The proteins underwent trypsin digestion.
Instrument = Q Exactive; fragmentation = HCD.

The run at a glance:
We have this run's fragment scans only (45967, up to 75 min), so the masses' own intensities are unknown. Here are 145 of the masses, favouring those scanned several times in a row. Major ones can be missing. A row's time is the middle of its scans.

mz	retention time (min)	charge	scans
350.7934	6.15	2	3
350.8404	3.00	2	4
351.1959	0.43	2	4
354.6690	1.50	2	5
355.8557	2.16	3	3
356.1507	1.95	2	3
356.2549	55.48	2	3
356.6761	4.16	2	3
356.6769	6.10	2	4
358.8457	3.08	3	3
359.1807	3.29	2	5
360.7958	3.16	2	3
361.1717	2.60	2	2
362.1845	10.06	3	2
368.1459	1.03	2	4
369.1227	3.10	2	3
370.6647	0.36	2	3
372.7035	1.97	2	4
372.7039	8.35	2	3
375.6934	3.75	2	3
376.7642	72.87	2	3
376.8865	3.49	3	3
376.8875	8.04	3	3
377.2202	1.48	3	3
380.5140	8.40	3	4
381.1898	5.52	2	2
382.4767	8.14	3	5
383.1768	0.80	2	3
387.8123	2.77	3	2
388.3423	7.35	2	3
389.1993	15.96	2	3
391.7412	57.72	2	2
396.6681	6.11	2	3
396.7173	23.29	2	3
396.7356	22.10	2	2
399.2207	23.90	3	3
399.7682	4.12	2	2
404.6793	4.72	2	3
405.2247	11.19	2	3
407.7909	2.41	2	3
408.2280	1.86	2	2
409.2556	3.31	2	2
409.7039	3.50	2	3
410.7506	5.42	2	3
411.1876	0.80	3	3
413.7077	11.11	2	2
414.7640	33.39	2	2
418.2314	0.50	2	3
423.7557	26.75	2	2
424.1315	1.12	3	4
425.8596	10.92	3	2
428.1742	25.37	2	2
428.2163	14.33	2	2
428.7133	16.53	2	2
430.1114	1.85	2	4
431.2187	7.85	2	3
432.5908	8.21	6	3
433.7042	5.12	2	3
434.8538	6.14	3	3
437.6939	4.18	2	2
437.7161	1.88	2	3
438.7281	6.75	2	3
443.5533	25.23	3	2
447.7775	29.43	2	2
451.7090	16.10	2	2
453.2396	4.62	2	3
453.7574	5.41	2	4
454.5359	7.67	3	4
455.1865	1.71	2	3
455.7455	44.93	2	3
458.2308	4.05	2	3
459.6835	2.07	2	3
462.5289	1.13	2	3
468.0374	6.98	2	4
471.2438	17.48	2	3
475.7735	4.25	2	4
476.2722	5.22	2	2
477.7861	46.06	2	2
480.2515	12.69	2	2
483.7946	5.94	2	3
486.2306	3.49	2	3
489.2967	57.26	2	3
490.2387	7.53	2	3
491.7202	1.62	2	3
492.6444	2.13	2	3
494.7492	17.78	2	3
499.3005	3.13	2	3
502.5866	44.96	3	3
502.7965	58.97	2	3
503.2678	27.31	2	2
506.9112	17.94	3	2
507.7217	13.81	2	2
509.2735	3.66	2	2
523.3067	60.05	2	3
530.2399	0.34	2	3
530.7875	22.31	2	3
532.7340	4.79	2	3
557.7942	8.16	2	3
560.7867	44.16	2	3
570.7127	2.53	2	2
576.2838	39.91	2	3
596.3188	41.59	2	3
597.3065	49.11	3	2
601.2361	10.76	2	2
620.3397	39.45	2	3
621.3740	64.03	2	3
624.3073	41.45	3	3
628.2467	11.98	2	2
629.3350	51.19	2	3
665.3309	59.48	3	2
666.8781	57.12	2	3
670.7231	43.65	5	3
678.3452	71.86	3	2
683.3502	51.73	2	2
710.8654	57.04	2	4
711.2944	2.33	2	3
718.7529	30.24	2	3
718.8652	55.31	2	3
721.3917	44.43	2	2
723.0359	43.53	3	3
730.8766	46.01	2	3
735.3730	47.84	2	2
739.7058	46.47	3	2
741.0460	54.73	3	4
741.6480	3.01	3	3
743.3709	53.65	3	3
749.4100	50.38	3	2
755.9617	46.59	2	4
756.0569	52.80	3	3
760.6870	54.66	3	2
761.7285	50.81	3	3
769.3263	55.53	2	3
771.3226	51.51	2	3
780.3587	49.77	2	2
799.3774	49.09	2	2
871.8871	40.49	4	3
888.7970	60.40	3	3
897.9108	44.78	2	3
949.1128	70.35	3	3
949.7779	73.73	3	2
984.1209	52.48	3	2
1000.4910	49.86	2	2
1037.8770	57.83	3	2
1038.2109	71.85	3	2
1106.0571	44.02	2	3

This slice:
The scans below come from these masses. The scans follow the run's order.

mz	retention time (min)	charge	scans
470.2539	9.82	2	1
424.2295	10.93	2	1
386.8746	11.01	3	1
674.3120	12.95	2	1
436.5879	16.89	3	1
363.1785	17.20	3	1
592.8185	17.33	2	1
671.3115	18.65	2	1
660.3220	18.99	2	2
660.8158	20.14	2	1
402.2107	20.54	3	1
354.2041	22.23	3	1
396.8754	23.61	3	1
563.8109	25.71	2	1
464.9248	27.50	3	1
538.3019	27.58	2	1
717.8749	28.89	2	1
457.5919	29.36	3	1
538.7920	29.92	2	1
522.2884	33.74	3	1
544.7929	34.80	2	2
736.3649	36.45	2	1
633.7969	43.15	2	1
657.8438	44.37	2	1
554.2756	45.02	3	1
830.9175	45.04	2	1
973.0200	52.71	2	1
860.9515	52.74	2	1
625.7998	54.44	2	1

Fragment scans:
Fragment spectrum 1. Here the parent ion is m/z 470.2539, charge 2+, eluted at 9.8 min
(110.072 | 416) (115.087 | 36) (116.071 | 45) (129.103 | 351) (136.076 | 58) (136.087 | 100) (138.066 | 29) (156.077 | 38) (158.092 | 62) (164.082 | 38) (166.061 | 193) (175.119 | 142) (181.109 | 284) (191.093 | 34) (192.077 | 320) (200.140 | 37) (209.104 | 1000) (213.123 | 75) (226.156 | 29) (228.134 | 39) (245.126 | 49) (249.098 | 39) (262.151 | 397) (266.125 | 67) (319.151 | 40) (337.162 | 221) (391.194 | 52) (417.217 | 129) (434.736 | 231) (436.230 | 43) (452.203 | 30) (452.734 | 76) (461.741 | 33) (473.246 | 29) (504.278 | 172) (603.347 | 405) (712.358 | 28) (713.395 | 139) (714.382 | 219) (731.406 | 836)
Matched peaks:
- b2, 209.104
- y6, 731.406
- H immonium, 110.072
- y5, 603.347
- y2, 262.151
- a2, 181.109
- y7(2+), 434.736
- b3, 337.162
- y6-17, 714.382
- y4, 504.278
- y1, 175.119
- y6-18, 713.395
- internal HQ, 266.125
- y1-17, 158.092
- y3, 391.194
- y2-17, 245.126
- b4, 436.230
- b3-18, 319.151
- internal QV, 228.134
- internal QV-28, 200.140
- b2-18, 191.093
- p-17(2+), 461.741
Assignment: AHQVLESR
ID confidence: secure, 99%

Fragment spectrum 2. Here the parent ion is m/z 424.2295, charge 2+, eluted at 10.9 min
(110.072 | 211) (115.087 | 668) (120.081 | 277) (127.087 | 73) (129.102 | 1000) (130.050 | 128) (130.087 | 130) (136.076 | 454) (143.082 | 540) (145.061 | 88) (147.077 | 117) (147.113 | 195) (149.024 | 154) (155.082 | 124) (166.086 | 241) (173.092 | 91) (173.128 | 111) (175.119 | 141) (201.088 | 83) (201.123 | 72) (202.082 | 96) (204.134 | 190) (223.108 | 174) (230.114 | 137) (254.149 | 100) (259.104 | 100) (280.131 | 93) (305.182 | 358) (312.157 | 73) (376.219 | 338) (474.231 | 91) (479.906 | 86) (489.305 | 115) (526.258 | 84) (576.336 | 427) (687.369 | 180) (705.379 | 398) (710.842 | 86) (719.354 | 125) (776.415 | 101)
Matched peaks:
- y1-18, 129.102
- a2, 115.087
- b2, 143.082
- y6, 576.336
- y7, 705.379
- y3, 305.182
- y4, 376.219
- y1, 147.113
- y2, 204.134
- y7-18, 687.369
- internal ATG, 230.114
- y1-17, 130.087
- internal AT-18, 155.082
- y5, 489.305
- internal SI-28, 173.128
- y8, 776.415
- internal AT, 173.092
- internal AE, 201.088
- internal SI, 201.123
Assignment: AAESIATGK
ID confidence: secure, 99%

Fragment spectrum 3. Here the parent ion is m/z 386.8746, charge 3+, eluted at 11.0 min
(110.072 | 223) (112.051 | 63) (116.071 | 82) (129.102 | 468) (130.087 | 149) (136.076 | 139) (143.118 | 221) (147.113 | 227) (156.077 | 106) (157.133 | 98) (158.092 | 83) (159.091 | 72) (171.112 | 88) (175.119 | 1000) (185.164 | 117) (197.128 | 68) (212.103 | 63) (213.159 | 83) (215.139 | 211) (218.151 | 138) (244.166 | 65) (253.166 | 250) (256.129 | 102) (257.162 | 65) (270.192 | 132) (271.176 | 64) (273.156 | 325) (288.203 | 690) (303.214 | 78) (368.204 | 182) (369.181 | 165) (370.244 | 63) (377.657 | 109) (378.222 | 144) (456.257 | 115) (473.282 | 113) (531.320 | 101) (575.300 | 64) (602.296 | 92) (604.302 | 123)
Matched peaks:
- y1-18, 129.102
- b2-17, 253.166
- y1, 147.113
- y1-17, 130.087
- y2, 218.151
- b2, 270.192
- b4, 456.257
- y5, 575.300
Assignment: IRGEQDELAK
ID confidence: secure, 99%

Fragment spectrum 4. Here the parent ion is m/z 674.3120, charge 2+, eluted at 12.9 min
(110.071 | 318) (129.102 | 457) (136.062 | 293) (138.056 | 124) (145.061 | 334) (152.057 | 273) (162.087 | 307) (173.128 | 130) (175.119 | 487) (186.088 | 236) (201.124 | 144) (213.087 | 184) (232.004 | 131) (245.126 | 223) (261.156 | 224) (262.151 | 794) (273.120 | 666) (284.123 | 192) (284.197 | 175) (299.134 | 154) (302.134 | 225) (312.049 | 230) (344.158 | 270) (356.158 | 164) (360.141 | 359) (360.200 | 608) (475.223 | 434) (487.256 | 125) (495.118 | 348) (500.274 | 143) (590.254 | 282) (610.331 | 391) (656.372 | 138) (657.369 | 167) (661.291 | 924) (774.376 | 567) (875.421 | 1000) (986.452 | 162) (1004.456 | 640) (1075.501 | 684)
Matched peaks:
- y8, 875.421
- y6, 661.291
- y10, 1075.501
- b3, 273.120
- y9, 1004.456
- y3, 360.200
- y7, 774.376
- y1, 175.119
- y4, 475.223
- b2, 145.061
- y5, 590.254
- b4, 344.158
- internal GQ, 186.088
- internal AET, 302.134
- a3, 245.126
- internal AET-18, 284.123
- y9-18, 986.452
Assignment: SGQAETLADDQGR
ID confidence: secure, 99%

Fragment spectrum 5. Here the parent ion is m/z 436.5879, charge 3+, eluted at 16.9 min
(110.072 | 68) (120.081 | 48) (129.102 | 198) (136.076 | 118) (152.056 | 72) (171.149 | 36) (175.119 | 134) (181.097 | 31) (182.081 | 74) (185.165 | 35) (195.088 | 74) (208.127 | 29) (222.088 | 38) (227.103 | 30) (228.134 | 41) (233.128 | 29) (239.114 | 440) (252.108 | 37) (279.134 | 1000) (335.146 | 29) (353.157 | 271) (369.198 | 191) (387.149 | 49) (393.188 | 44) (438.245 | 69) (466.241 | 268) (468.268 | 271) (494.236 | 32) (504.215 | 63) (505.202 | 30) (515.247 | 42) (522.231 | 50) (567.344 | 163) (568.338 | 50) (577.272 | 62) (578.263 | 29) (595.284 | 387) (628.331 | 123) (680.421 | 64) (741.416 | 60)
Matched peaks:
- y4, 468.268
- y3, 369.198
- y1, 175.119
- b6, 628.331
- H immonium, 110.072
- y6, 680.421
- b7, 741.416
- internal DN[Deamidated]GV, 387.149
Assignment: IKDN[Deamidated]GVIVVGHR
ID confidence: favoured, 75%
Other candidates: another sequence or form [outside chance, 25%]

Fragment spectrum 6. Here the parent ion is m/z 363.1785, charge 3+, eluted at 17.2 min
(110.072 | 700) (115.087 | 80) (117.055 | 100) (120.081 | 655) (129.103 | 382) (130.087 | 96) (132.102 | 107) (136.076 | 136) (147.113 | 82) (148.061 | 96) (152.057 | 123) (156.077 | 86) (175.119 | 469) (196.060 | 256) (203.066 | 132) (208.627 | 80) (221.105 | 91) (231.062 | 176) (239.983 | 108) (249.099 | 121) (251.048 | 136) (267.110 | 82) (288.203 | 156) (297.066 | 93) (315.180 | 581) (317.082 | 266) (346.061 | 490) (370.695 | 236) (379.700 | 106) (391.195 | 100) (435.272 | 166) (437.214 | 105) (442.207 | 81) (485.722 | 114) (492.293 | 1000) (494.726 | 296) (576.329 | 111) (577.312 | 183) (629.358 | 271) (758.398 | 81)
Matched peaks:
- y4, 492.293
- H immonium, 110.072
- F immonium, 120.081
- y5(2+), 315.180
- y1, 175.119
- y8(2+), 494.726
- y5, 629.358
- y6-18(2+), 370.695
- internal DD, 231.062
- y3, 435.272
- y2, 288.203
- internal DD-28, 203.066
- internal EH-18, 249.099
- y8-18(2+), 485.722
- y6(2+), 379.700
- y7(2+), 437.214
- internal EH, 267.110
- y6, 758.398
Assignment: VDDEHGFIR
ID confidence: secure, 99%

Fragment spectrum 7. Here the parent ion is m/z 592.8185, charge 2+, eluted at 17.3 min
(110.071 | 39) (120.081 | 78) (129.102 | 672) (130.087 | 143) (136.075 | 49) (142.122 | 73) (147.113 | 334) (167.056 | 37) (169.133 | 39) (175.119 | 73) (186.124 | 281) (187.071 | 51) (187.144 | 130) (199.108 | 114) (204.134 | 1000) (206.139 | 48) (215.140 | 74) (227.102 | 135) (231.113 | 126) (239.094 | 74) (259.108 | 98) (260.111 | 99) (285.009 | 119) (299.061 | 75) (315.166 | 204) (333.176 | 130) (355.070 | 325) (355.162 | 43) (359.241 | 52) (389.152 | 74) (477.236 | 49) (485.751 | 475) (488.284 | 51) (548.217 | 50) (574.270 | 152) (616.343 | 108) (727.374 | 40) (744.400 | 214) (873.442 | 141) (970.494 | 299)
Matched peaks:
- y8(2+), 485.751
- y8, 970.494
- y6, 744.400
- y7, 873.442
- a2, 187.144
- y5, 616.343
- b2, 215.140
- y1, 175.119
- y3, 359.241
- y4, 488.284
- y8-17(2+), 477.236
- internal PEQ, 355.162
- y6-17, 727.374
Assignment: LTPEQQEALR
ID confidence: secure, 99%

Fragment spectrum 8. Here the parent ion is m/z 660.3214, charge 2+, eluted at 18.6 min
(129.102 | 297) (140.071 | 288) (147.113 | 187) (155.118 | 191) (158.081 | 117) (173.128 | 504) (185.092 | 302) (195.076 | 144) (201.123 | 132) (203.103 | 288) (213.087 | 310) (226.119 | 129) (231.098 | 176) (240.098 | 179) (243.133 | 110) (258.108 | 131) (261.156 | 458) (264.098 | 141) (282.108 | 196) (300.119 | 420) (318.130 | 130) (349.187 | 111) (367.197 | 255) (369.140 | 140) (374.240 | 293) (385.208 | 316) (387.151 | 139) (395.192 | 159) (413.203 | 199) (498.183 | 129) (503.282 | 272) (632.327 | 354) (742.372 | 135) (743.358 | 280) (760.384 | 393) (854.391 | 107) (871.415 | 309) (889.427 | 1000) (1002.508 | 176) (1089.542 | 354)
Matched peaks:
- y7, 889.427
- internal SI-28, 173.128
- y2, 261.156
- b3-18, 300.119
- y6, 760.384
- y5, 632.327
- y9, 1089.542
- b2-18, 213.087
- y7-18, 871.415
- y1-18, 129.102
- y3, 374.240
- a2, 203.103
- y6-17, 743.358
- y4, 503.282
- b4-18, 413.203
- y1, 147.113
- internal EQ-18, 240.098
- b2, 231.098
- y8, 1002.508
- internal EQE-18, 369.140
- internal EQE, 387.151
- y6-18, 742.372
- internal SI, 201.123
- internal EQ, 258.108
- b3, 318.130
- internal IE, 243.133
Assignment: ETSIEQEELNK
ID confidence: secure, 99%

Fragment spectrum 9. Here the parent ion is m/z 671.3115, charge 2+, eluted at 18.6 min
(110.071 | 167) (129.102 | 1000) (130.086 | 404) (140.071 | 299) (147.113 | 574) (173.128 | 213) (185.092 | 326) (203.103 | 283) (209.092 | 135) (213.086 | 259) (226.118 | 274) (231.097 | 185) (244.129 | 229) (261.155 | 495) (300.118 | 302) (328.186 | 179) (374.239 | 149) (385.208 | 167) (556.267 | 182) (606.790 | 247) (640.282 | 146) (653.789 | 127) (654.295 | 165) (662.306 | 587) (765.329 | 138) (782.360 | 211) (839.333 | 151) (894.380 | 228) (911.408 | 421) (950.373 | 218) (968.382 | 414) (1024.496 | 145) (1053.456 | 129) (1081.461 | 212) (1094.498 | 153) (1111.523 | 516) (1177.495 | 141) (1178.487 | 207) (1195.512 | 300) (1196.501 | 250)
Relative to scan 8, this peptide measures about 21.98 Da heavier. Shared peaks include scan 8's b2, y1, y2 and y3. Moved by the same mass: scan 8's y6 to 782.360, y7 to 911.408, y8 to 1024.496, y9 to 1111.523.
Matched peaks:
- y1-18, 129.102
- p-18(2+), 662.306
- y1, 147.113
- y9, 1111.523
- y2, 261.155
- y7, 911.408
- b8, 968.382
- y1-17, 130.086
- b3-18, 300.118
- b10, 1195.512
- a2, 203.103
- b2-18, 213.086
- y10(2+), 606.790
- y2-17, 244.129
- y7-17, 894.380
- b8-18, 950.373
- b9, 1081.461
- y6, 782.360
- b10-17, 1178.487
- b2, 231.097
- y9(2+), 556.267
- y9-17, 1094.498
- b7, 839.333
- y3, 374.239
- y8, 1024.496
- b10-18, 1177.495
- y6-17, 765.329
Assignment: ETSIEQEELNK plus a sodium ion in place of a proton (+21.982 Da), site not determined
ID confidence: probable, 90%

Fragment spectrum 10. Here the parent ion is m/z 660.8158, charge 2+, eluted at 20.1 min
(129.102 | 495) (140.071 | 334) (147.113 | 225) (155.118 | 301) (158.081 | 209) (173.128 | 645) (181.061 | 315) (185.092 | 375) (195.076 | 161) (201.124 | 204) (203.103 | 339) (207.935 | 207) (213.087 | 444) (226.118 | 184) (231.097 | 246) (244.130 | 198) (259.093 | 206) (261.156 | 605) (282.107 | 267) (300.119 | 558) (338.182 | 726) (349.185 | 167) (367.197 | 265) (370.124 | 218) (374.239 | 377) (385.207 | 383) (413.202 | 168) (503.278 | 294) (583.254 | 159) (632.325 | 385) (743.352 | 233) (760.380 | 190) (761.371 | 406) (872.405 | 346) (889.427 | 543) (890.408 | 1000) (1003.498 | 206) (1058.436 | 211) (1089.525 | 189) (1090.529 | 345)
Against scan 8, the neutral mass is about 0.99 Da heavier. The peaks in common include that scan's b2, y1, y2, y3, y4 and y5. Moved by the same mass: that scan's y6 to 761.371, y7 to 890.408, y8 to 1003.498, y9 to 1090.529.
Matched peaks:
- y7, 890.408
- internal SI-28, 173.128
- y2, 261.156
- b3-18, 300.119
- y1-18, 129.102
- b2-18, 213.087
- y6, 761.371
- y5, 632.325
- y3, 374.239
- y7-18, 872.405
- y9, 1090.529
- a2, 203.103
- y4, 503.278
- b2, 231.097
- y6-18, 743.352
- y1, 147.113
- internal EQ[Deamidated], 259.093
- y8, 1003.498
- internal SI, 201.124
- y2-17, 244.130
- b4-18, 413.202
Assignment: ETSIEQ[Deamidated]EELNK
ID confidence: probable, 95%

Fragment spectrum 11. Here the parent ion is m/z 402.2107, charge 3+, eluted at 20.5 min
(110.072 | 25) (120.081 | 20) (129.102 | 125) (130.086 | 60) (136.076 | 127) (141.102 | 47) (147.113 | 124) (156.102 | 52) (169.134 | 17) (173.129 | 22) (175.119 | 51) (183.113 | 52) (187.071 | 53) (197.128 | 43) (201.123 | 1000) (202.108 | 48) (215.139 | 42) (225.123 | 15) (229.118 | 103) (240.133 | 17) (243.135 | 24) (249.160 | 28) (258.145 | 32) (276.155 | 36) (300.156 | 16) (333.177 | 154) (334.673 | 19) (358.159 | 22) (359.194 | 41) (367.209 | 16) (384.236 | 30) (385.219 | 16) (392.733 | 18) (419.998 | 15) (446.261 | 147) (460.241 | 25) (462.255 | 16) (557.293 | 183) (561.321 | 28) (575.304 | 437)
Matched peaks:
- Y immonium, 136.076
- y1-18, 129.102
- y1, 147.113
- y1-17, 130.086
- y2, 276.155
- y2-18, 258.145
- a2, 249.160
- y4, 460.241
- H immonium, 110.072
- y6(2+), 334.673
Assignment: YIM[Oxidation]LHAPSEK
ID confidence: probable, 90%

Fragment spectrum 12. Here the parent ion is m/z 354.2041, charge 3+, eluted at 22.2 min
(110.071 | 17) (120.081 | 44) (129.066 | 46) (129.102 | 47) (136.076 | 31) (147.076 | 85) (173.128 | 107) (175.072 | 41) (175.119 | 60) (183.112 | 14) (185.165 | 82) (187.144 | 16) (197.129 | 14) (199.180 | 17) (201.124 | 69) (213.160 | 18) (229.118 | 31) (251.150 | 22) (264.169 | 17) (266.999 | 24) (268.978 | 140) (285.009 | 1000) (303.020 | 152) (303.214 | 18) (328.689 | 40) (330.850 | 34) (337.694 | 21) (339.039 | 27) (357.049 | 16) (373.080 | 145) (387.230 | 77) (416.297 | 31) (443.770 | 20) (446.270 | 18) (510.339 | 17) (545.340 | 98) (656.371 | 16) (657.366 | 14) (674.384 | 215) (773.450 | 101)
Matched peaks:
- y5, 674.384
- y6, 773.450
- y4, 545.340
- a2, 147.076
- y1, 175.119
- b2, 175.072
- y5-18(2+), 328.689
- y3, 416.297
- y5(2+), 337.694
- y7(2+), 443.770
- y2, 303.214
- y4-18(2+), 264.169
- y5-18, 656.371
Assignment: SSIVQ[Deamidated]ELKR
ID confidence: secure, 99%

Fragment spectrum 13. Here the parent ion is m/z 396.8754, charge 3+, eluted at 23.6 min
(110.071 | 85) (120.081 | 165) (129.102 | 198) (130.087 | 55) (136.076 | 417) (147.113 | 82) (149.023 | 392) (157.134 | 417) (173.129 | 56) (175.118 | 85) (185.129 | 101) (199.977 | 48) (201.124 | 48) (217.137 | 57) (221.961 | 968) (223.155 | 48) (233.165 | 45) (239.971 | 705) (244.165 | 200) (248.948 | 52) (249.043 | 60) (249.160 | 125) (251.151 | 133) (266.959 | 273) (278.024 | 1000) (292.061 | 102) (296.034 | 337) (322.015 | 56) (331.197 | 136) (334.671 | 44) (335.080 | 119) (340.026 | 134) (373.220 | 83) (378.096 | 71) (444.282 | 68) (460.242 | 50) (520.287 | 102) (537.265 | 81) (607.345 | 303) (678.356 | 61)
Against scan 11, the neutral mass is about 16.01 Da lighter. Shared peaks include that scan's y1, y4 and y6(2+).
Matched peaks:
- Y immonium, 136.076
- y1-18, 129.102
- a2, 249.160
- H immonium, 110.071
- y1, 147.113
- y1-17, 130.087
- y4, 460.242
- y6(2+), 334.671
Assignment: YIMLHAPSEK
ID confidence: probable, 90%

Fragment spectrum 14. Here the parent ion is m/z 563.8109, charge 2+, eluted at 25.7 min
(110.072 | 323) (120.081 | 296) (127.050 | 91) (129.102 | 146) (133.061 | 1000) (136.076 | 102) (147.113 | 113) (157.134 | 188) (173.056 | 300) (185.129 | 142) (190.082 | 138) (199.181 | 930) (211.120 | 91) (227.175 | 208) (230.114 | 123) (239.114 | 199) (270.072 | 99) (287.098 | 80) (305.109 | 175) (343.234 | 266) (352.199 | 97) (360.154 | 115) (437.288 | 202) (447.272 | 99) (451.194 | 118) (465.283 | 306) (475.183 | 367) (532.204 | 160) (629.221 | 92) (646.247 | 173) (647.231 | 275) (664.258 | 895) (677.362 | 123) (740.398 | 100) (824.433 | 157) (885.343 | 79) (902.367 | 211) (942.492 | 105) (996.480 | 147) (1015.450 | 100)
Matched peaks:
- y3, 343.234
- a2, 157.134
- y1-18, 129.102
- b2, 185.129
- y1, 147.113
- y8, 942.492
- Y immonium, 136.076
- y6, 740.398
Assignment: IATTYAYPVK
ID confidence: favoured, 70%
Other candidates: another sequence or form [outside chance, 30%]

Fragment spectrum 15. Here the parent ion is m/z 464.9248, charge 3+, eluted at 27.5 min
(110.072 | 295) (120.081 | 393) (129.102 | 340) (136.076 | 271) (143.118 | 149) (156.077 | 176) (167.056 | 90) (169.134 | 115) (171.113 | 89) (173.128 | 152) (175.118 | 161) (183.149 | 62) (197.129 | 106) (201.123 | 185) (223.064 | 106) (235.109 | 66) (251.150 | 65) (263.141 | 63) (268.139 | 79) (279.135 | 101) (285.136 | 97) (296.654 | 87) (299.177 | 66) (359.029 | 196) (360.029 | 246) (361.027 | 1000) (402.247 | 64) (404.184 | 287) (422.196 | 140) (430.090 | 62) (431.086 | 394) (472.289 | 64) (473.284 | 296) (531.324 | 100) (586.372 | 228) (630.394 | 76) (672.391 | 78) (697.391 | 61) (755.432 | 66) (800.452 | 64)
Matched peaks:
- F immonium, 120.081
- y4, 473.284
- H immonium, 110.072
- b3-18, 404.184
- y5, 586.372
- y1, 175.118
- b3, 422.196
- b2, 285.136
- b5(2+), 296.654
- b4(2+), 268.139
- y3, 402.247
- y6-17, 697.391
Assignment: HFHLGSQLANIR
ID confidence: secure, 99%

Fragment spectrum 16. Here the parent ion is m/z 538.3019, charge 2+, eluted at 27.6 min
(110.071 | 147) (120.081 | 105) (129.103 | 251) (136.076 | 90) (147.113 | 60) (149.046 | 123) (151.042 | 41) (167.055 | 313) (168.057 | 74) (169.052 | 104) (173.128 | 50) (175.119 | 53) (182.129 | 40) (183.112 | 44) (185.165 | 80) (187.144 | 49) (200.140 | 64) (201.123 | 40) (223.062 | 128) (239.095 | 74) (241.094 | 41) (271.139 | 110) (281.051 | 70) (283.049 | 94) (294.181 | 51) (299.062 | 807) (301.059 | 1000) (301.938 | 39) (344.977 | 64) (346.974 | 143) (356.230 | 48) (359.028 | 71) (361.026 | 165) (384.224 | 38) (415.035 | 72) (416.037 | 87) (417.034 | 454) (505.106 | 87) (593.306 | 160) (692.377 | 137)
Matched peaks:
- a2, 129.103
- y6, 593.306
- y7, 692.377
- b3, 271.139
- F immonium, 120.081
- y1, 147.113
- y2, 294.181
- a4, 356.230
- b4, 384.224
Assignment: VGNLVGNGAFK
ID confidence: secure, 99%

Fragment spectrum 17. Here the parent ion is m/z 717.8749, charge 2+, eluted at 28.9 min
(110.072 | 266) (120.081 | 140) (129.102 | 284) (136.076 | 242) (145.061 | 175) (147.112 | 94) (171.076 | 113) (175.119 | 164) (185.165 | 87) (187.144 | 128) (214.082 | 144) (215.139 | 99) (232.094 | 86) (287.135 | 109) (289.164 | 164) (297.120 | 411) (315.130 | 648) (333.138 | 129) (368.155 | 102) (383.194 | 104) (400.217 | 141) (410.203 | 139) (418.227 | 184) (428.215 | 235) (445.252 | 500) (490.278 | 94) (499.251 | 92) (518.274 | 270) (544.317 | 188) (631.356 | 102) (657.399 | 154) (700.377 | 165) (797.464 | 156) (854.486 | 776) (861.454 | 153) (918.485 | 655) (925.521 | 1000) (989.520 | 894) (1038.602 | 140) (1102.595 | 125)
Matched peaks:
- y10-64, 925.521
- y10, 989.520
- y9-64, 854.486
- y9, 918.485
- b4-18, 315.130
- y4, 445.252
- b5-18, 428.215
- y5, 544.317
- b2, 145.061
- y1, 175.119
- y2, 289.164
- y8-64, 797.464
- y6, 657.399
- y8, 861.454
- b3-18, 214.082
- y11-64, 1038.602
- b4, 333.138
- internal TI-28, 187.144
- y11, 1102.595
- internal TI, 215.139
- b6-18, 499.251
- b3, 232.094
Assignment: SGSTIAGGM[Oxidation]LVGVNR
ID confidence: secure, 99%

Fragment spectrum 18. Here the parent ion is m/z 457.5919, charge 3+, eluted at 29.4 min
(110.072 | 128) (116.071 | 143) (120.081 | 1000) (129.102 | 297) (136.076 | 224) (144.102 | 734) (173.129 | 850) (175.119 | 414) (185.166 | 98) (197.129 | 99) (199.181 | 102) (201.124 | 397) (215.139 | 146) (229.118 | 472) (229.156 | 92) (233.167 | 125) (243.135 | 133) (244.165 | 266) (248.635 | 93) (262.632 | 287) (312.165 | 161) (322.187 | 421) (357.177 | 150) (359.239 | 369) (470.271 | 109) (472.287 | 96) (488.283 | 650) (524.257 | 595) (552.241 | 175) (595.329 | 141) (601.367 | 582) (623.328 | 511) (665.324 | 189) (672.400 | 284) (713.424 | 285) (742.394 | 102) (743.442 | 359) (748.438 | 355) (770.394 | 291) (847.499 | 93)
Matched peaks:
- F immonium, 120.081
- y4, 488.283
- b4, 524.257
- y5, 601.367
- b5, 623.328
- internal EV, 229.118
- y1, 175.119
- internal EV-28, 201.124
- y3, 359.239
- y6, 748.438
- b6, 770.394
- b4(2+), 262.632
- b5(2+), 312.165
- internal LE-28, 215.139
- a5, 595.329
- internal LE, 243.135
- H immonium, 110.072
- y4-18, 470.271
- a6, 742.394
- y7, 847.499
Assignment: RHTEVFLEALR
ID confidence: secure, 99%

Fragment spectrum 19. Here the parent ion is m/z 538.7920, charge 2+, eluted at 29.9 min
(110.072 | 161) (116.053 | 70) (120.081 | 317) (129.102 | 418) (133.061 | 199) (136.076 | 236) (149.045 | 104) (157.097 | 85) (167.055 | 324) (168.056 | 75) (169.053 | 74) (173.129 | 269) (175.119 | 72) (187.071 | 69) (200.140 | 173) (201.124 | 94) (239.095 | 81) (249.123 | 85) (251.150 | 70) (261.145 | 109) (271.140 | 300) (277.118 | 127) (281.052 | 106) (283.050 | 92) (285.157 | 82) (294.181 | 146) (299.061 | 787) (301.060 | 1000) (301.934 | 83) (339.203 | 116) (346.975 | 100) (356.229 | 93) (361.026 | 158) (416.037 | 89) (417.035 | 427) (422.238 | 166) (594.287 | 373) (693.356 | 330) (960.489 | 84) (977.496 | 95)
Compared with scan 16, this peptide measures about 0.98 Da heavier. The peaks in common include that scan's b3 and y2. Moved by the same mass: that scan's y6 to 594.287, y7 to 693.356.
Matched peaks:
- a2, 129.102
- y6, 594.287
- y7, 693.356
- F immonium, 120.081
- b3, 271.140
- y4, 422.238
- y2, 294.181
- y10, 977.496
- b2, 157.097
- internal GNL, 285.157
Assignment: VGNLVGN[Deamidated]GAFK
ID confidence: secure, 98%

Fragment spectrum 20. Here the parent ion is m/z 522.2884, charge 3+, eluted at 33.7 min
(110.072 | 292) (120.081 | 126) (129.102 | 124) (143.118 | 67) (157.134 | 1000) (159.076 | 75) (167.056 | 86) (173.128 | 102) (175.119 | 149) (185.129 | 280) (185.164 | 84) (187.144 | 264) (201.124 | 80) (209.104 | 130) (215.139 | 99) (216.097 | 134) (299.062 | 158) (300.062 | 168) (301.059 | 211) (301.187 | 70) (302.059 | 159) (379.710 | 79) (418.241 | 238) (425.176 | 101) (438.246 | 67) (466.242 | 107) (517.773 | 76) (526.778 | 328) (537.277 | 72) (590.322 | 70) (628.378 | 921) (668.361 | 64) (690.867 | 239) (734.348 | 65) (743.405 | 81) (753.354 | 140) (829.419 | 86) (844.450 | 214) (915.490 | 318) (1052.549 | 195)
Matched peaks:
- a2, 157.134
- y6, 628.378
- y10(2+), 526.778
- y9, 915.490
- H immonium, 110.072
- b2, 185.129
- y14(2+), 690.867
- y4, 418.241
- y8, 844.450
- y10, 1052.549
- y1, 175.119
- internal SAG, 216.097
- internal HA, 209.104
- internal LS-28, 173.128
- internal HATD, 425.176
- y7, 743.405
- internal LS, 201.124
- internal SA, 159.076
Assignment: ALSAGIHATDPLGSVR
ID confidence: secure, 99%

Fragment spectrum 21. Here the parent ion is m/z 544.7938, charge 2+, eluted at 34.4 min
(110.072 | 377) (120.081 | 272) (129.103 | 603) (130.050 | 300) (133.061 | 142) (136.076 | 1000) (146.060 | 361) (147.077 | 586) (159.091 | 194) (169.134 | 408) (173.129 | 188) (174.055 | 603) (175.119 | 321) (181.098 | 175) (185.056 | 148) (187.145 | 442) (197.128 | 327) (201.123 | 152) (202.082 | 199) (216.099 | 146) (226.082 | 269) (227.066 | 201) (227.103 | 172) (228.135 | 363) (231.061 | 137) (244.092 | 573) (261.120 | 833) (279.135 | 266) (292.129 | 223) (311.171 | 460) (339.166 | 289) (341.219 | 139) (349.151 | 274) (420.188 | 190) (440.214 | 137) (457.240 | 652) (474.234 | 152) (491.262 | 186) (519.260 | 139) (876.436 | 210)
Matched peaks:
- Y immonium, 136.076
- y2, 261.120
- y4, 457.240
- y1, 147.077
- y2-17, 244.092
- internal PVN, 311.171
- internal GAV, 228.135
- y1-17, 130.050
- b3, 349.151
- b2, 292.129
- b4, 420.188
- a5, 491.262
- internal GAVI, 341.219
- b5, 519.260
- y4-17, 440.214
Assignment: YQGAVIPVNQ
ID confidence: secure, 98%

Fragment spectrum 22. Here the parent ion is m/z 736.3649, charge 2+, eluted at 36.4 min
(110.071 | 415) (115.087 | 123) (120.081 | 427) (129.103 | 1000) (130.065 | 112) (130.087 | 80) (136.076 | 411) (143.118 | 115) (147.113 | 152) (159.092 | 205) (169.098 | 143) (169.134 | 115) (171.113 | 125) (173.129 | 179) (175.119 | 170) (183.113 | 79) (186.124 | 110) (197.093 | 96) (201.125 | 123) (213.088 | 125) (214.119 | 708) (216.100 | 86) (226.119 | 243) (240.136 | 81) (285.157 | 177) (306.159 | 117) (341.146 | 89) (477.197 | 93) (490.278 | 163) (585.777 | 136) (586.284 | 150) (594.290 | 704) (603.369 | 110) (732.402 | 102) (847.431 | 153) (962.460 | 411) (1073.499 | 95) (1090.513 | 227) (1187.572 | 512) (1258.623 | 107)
Matched peaks:
- b2, 214.119
- y10(2+), 594.290
- y10, 1187.572
- y8, 962.460
- internal PQ, 226.119
- y9, 1090.513
- b3, 285.157
- y1, 175.119
- y4, 490.278
- y7, 847.431
- y10-17(2+) iso1, 586.284
- internal AP, 169.098
- y10-17(2+), 585.777
- y2, 306.159
- a2, 186.124
- y5, 603.369
- y11, 1258.623
- y6, 732.402
- b2-17, 197.093
- y9-17, 1073.499
- internal PQD, 341.146
Assignment: VNAPQDDEIALMR
ID confidence: secure, 99%

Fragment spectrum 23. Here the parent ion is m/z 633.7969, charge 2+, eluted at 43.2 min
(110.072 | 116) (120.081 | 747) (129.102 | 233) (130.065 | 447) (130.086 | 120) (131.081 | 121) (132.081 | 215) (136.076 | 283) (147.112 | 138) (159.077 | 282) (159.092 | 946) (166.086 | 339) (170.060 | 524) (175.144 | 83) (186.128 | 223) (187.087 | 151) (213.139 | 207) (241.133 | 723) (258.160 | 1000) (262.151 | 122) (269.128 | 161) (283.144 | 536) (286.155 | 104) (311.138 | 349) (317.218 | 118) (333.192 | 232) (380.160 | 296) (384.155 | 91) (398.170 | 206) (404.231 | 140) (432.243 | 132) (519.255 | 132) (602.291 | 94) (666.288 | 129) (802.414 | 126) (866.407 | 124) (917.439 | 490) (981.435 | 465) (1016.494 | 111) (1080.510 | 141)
Matched peaks:
- a2, 258.160
- W immonium, 159.092
- y8-64, 917.439
- y8, 981.435
- y1-18, 129.102
- y2, 333.192
- y9, 1080.510
- y3, 404.231
- y1, 147.112
- y4, 519.255
- y5, 666.288
- y7-64, 802.414
- y7, 866.407
- y1-17, 130.086
- b2, 286.155
- y5-64, 602.291
Assignment: WVDSIM[Oxidation]DAWK
ID confidence: secure, 99%

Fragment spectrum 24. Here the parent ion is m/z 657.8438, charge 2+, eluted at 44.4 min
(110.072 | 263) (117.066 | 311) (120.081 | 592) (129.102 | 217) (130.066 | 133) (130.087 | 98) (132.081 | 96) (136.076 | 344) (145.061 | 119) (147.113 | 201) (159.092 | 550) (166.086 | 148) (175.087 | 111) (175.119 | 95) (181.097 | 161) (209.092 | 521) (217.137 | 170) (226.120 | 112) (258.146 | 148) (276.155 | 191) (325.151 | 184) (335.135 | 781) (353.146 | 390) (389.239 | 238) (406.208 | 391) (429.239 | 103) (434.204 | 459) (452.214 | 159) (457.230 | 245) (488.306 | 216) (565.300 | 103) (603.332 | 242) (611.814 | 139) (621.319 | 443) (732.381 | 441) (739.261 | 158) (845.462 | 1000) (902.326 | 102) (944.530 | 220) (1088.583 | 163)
Matched peaks:
- y7, 845.462
- b2-18, 209.092
- y6, 732.381
- b4-18, 353.146
- internal GS-28, 117.066
- internal VLED, 457.230
- y5, 603.332
- y3, 389.239
- y8, 944.530
- y1-18, 129.102
- y4, 488.306
- y1, 147.113
- y2, 276.155
- y10, 1088.583
- b5-18, 452.214
- y2-18, 258.146
- internal GS, 145.061
- b6-18, 565.300
- y1-17, 130.087
Assignment: EPGSVLEDVIEK
ID confidence: secure, 99%

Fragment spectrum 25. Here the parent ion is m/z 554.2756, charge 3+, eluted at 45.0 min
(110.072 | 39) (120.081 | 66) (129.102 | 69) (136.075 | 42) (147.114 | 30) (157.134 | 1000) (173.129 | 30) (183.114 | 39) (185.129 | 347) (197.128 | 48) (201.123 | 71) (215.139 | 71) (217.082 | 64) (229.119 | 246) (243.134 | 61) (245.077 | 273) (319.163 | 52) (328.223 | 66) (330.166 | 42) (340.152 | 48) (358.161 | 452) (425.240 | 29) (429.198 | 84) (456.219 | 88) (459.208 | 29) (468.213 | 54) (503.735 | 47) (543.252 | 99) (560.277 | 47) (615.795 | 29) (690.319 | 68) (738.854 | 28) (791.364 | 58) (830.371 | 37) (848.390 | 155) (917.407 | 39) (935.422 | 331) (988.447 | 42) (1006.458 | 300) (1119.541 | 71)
Matched peaks:
- a2, 157.134
- internal LDE, 358.161
- b2, 185.129
- y9, 935.422
- y10, 1006.458
- internal DE, 245.077
- internal LD, 229.119
- y8, 848.390
- y5, 543.252
- y4, 456.219
- internal DELA, 429.198
- internal EL-28, 215.139
- y11, 1119.541
- internal LD-28, 201.123
- y1-18, 129.102
- y6, 690.319
- F immonium, 120.081
- internal DE-28, 217.082
- internal EL, 243.134
- y7, 791.364
- y9(2+), 468.213
- y3, 319.163
- internal LDE-18, 340.152
- y11(2+), 560.277
- y10(2+), 503.735
- y10-18, 988.447
- y9-18, 917.407
- H immonium, 110.072
- y8-18, 830.371
- y1, 147.114
- y9-18(2+), 459.208
- y12-18(2+), 615.795
- y14(2+), 738.854
Assignment: AILDELASGTFSHGDK
ID confidence: secure, 99%

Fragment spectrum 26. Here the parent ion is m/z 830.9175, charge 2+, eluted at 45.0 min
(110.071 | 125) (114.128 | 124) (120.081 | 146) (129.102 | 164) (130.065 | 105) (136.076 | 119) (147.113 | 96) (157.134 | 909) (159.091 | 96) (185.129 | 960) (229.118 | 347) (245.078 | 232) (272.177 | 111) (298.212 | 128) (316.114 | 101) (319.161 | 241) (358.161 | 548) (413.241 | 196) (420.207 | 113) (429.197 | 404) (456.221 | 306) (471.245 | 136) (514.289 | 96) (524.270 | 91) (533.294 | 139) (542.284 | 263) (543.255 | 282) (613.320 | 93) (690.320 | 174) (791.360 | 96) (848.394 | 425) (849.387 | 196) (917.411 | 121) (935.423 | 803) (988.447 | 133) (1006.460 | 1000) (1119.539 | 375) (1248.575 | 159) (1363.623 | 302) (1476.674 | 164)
Same neutral mass as scan 25, in a different charge state and at about the same time. Shared peaks include scan 25's y4, y5, y6, y7, y8, y9, y10 and y11.
Matched peaks:
- y10, 1006.460
- b2, 185.129
- a2, 157.134
- y9, 935.423
- internal LDE, 358.161
- y8, 848.394
- internal DELA, 429.197
- y11, 1119.539
- internal LD, 229.118
- y4, 456.221
- y13, 1363.623
- y5, 543.255
- b5, 542.284
- y3, 319.161
- internal DE, 245.078
- b4, 413.241
- y6, 690.320
- y14, 1476.674
- y1-18, 129.102
- y12, 1248.575
- F immonium, 120.081
- internal ILDE, 471.245
- y10-18, 988.447
- b3, 298.212
- H immonium, 110.071
- y9-18, 917.411
- a5, 514.289
- y7, 791.360
- y1, 147.113
- b5-18, 524.270
Assignment: AILDELASGTFSHGDK
ID confidence: secure, 99%

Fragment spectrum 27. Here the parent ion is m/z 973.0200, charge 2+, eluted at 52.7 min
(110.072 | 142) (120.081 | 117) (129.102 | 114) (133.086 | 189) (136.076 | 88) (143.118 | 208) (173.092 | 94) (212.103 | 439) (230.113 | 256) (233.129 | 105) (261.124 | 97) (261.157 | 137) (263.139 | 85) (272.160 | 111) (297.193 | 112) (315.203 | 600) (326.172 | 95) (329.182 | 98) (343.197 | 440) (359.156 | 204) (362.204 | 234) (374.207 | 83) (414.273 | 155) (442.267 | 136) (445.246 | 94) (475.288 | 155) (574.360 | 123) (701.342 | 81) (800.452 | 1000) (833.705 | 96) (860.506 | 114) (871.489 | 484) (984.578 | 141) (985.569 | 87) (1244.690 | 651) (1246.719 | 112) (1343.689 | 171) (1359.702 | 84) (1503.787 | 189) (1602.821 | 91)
Matched peaks:
- y8, 800.452
- y12, 1244.690
- a4, 315.203
- y9, 871.489
- b4, 343.197
- b3-18, 212.103
- b3, 230.113
- y4, 362.204
- internal VGSD, 359.156
- a5, 414.273
- y5, 475.288
- y10, 984.578
- y3, 261.157
- b5, 442.267
- y6, 574.360
- y1-18, 129.102
- internal TGI, 272.160
- internal PY-28, 233.129
- internal LTGG, 329.182
- internal PY, 261.124
- internal PEV, 326.172
- b2, 173.092
- internal PYLA, 445.246
- Y immonium, 136.076
- internal PYL, 374.207
- b8, 701.342
Assignment: ATGIVGSDPYLAPEVLTGGK
ID confidence: secure, 99%

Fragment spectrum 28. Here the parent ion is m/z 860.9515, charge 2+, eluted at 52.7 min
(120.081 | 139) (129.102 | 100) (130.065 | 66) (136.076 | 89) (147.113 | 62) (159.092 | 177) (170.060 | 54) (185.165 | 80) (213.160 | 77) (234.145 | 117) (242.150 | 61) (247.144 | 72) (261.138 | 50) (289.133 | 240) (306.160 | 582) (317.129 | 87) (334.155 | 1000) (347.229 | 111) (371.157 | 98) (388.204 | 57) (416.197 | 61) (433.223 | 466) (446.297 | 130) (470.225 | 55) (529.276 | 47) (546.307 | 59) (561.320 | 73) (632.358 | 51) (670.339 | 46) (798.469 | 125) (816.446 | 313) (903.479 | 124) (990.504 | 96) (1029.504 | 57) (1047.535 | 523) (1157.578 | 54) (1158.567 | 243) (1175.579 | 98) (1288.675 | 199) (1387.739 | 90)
Matched peaks:
- b2, 334.155
- a2, 306.160
- y11, 1047.535
- b3, 433.223
- y8, 816.446
- y12-17, 1158.567
- y13, 1288.675
- W immonium, 159.092
- F immonium, 120.081
- y4, 446.297
- y9, 903.479
- y2, 234.145
- y3, 347.229
- y1-18, 129.102
- internal PSAD, 371.157
- y12, 1175.579
- y10, 990.504
- y14, 1387.739
- internal VL-28, 185.165
- internal VL, 213.160
- y5, 561.320
- internal FV, 247.144
- y1, 147.113
- internal LQ, 242.150
- b4, 546.307
- internal PSADV, 470.225
- y12-18, 1157.578
- y6, 632.358
Assignment: WFVLQGSSPSADVLSK
ID confidence: secure, 99%

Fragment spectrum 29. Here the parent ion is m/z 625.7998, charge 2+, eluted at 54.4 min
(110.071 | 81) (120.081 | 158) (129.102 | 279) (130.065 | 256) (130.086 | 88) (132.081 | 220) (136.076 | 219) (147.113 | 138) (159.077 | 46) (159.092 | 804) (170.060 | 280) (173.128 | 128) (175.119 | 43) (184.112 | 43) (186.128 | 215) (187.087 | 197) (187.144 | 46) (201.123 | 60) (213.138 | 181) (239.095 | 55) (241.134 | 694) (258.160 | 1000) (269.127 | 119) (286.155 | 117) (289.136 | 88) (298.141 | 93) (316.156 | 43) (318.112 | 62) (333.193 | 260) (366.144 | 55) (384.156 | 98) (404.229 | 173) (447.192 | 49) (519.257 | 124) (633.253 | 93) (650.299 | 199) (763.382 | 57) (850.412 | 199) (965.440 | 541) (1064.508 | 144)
Compared with scan 23, the neutral mass is about 15.99 Da lighter. Recurring here: scan 23's b2, y1, y2, y3 and y4. Shifted by that mass: that scan's y5 to 650.299, y7 to 850.412, y8 to 965.440, y9 to 1064.508.
Matched peaks:
- a2, 258.160
- W immonium, 159.092
- y8, 965.440
- y1-18, 129.102
- y2, 333.193
- y7, 850.412
- y5, 650.299
- y3, 404.229
- y9, 1064.508
- y1, 147.113
- internal SI-28, 173.128
- y4, 519.257
- b2, 286.155
- y1-17, 130.086
- internal MDA, 318.112
- internal SI, 201.123
- y6, 763.382
- internal DSIM, 447.192
Assignment: WVDSIMDAWK
ID confidence: secure, 99%

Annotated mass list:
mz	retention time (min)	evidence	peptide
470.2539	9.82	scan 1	AHQVLESR
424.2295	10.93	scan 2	AAESIATGK
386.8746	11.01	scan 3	IRGEQDELAK
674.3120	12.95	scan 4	SGQAETLADDQGR
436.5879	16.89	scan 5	IKDN[Deamidated]GVIVVGHR (uncertain)
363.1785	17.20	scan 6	VDDEHGFIR
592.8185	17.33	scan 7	LTPEQQEALR
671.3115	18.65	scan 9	ETSIEQEELNK and a sodium ion in place of a proton (+21.982 Da), position not fixed by the fragments
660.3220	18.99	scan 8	ETSIEQEELNK
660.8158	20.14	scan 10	ETSIEQ[Deamidated]EELNK
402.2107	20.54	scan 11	YIM[Oxidation]LHAPSEK
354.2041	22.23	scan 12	SSIVQ[Deamidated]ELKR
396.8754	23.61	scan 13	YIMLHAPSEK
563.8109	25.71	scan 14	IATTYAYPVK (uncertain)
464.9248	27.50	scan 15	HFHLGSQLANIR
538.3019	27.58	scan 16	VGNLVGNGAFK
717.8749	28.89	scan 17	SGSTIAGGM[Oxidation]LVGVNR
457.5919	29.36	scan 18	RHTEVFLEALR
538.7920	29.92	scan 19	VGNLVGN[Deamidated]GAFK
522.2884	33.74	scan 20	ALSAGIHATDPLGSVR
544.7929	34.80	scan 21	YQGAVIPVNQ
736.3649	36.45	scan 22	VNAPQDDEIALMR
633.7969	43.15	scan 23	WVDSIM[Oxidation]DAWK
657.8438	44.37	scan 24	EPGSVLEDVIEK
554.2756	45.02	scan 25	AILDELASGTFSHGDK
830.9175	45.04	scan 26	AILDELASGTFSHGDK
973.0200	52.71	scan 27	ATGIVGSDPYLAPEVLTGGK
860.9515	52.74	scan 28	WFVLQGSSPSADVLSK
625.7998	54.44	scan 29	WVDSIMDAWK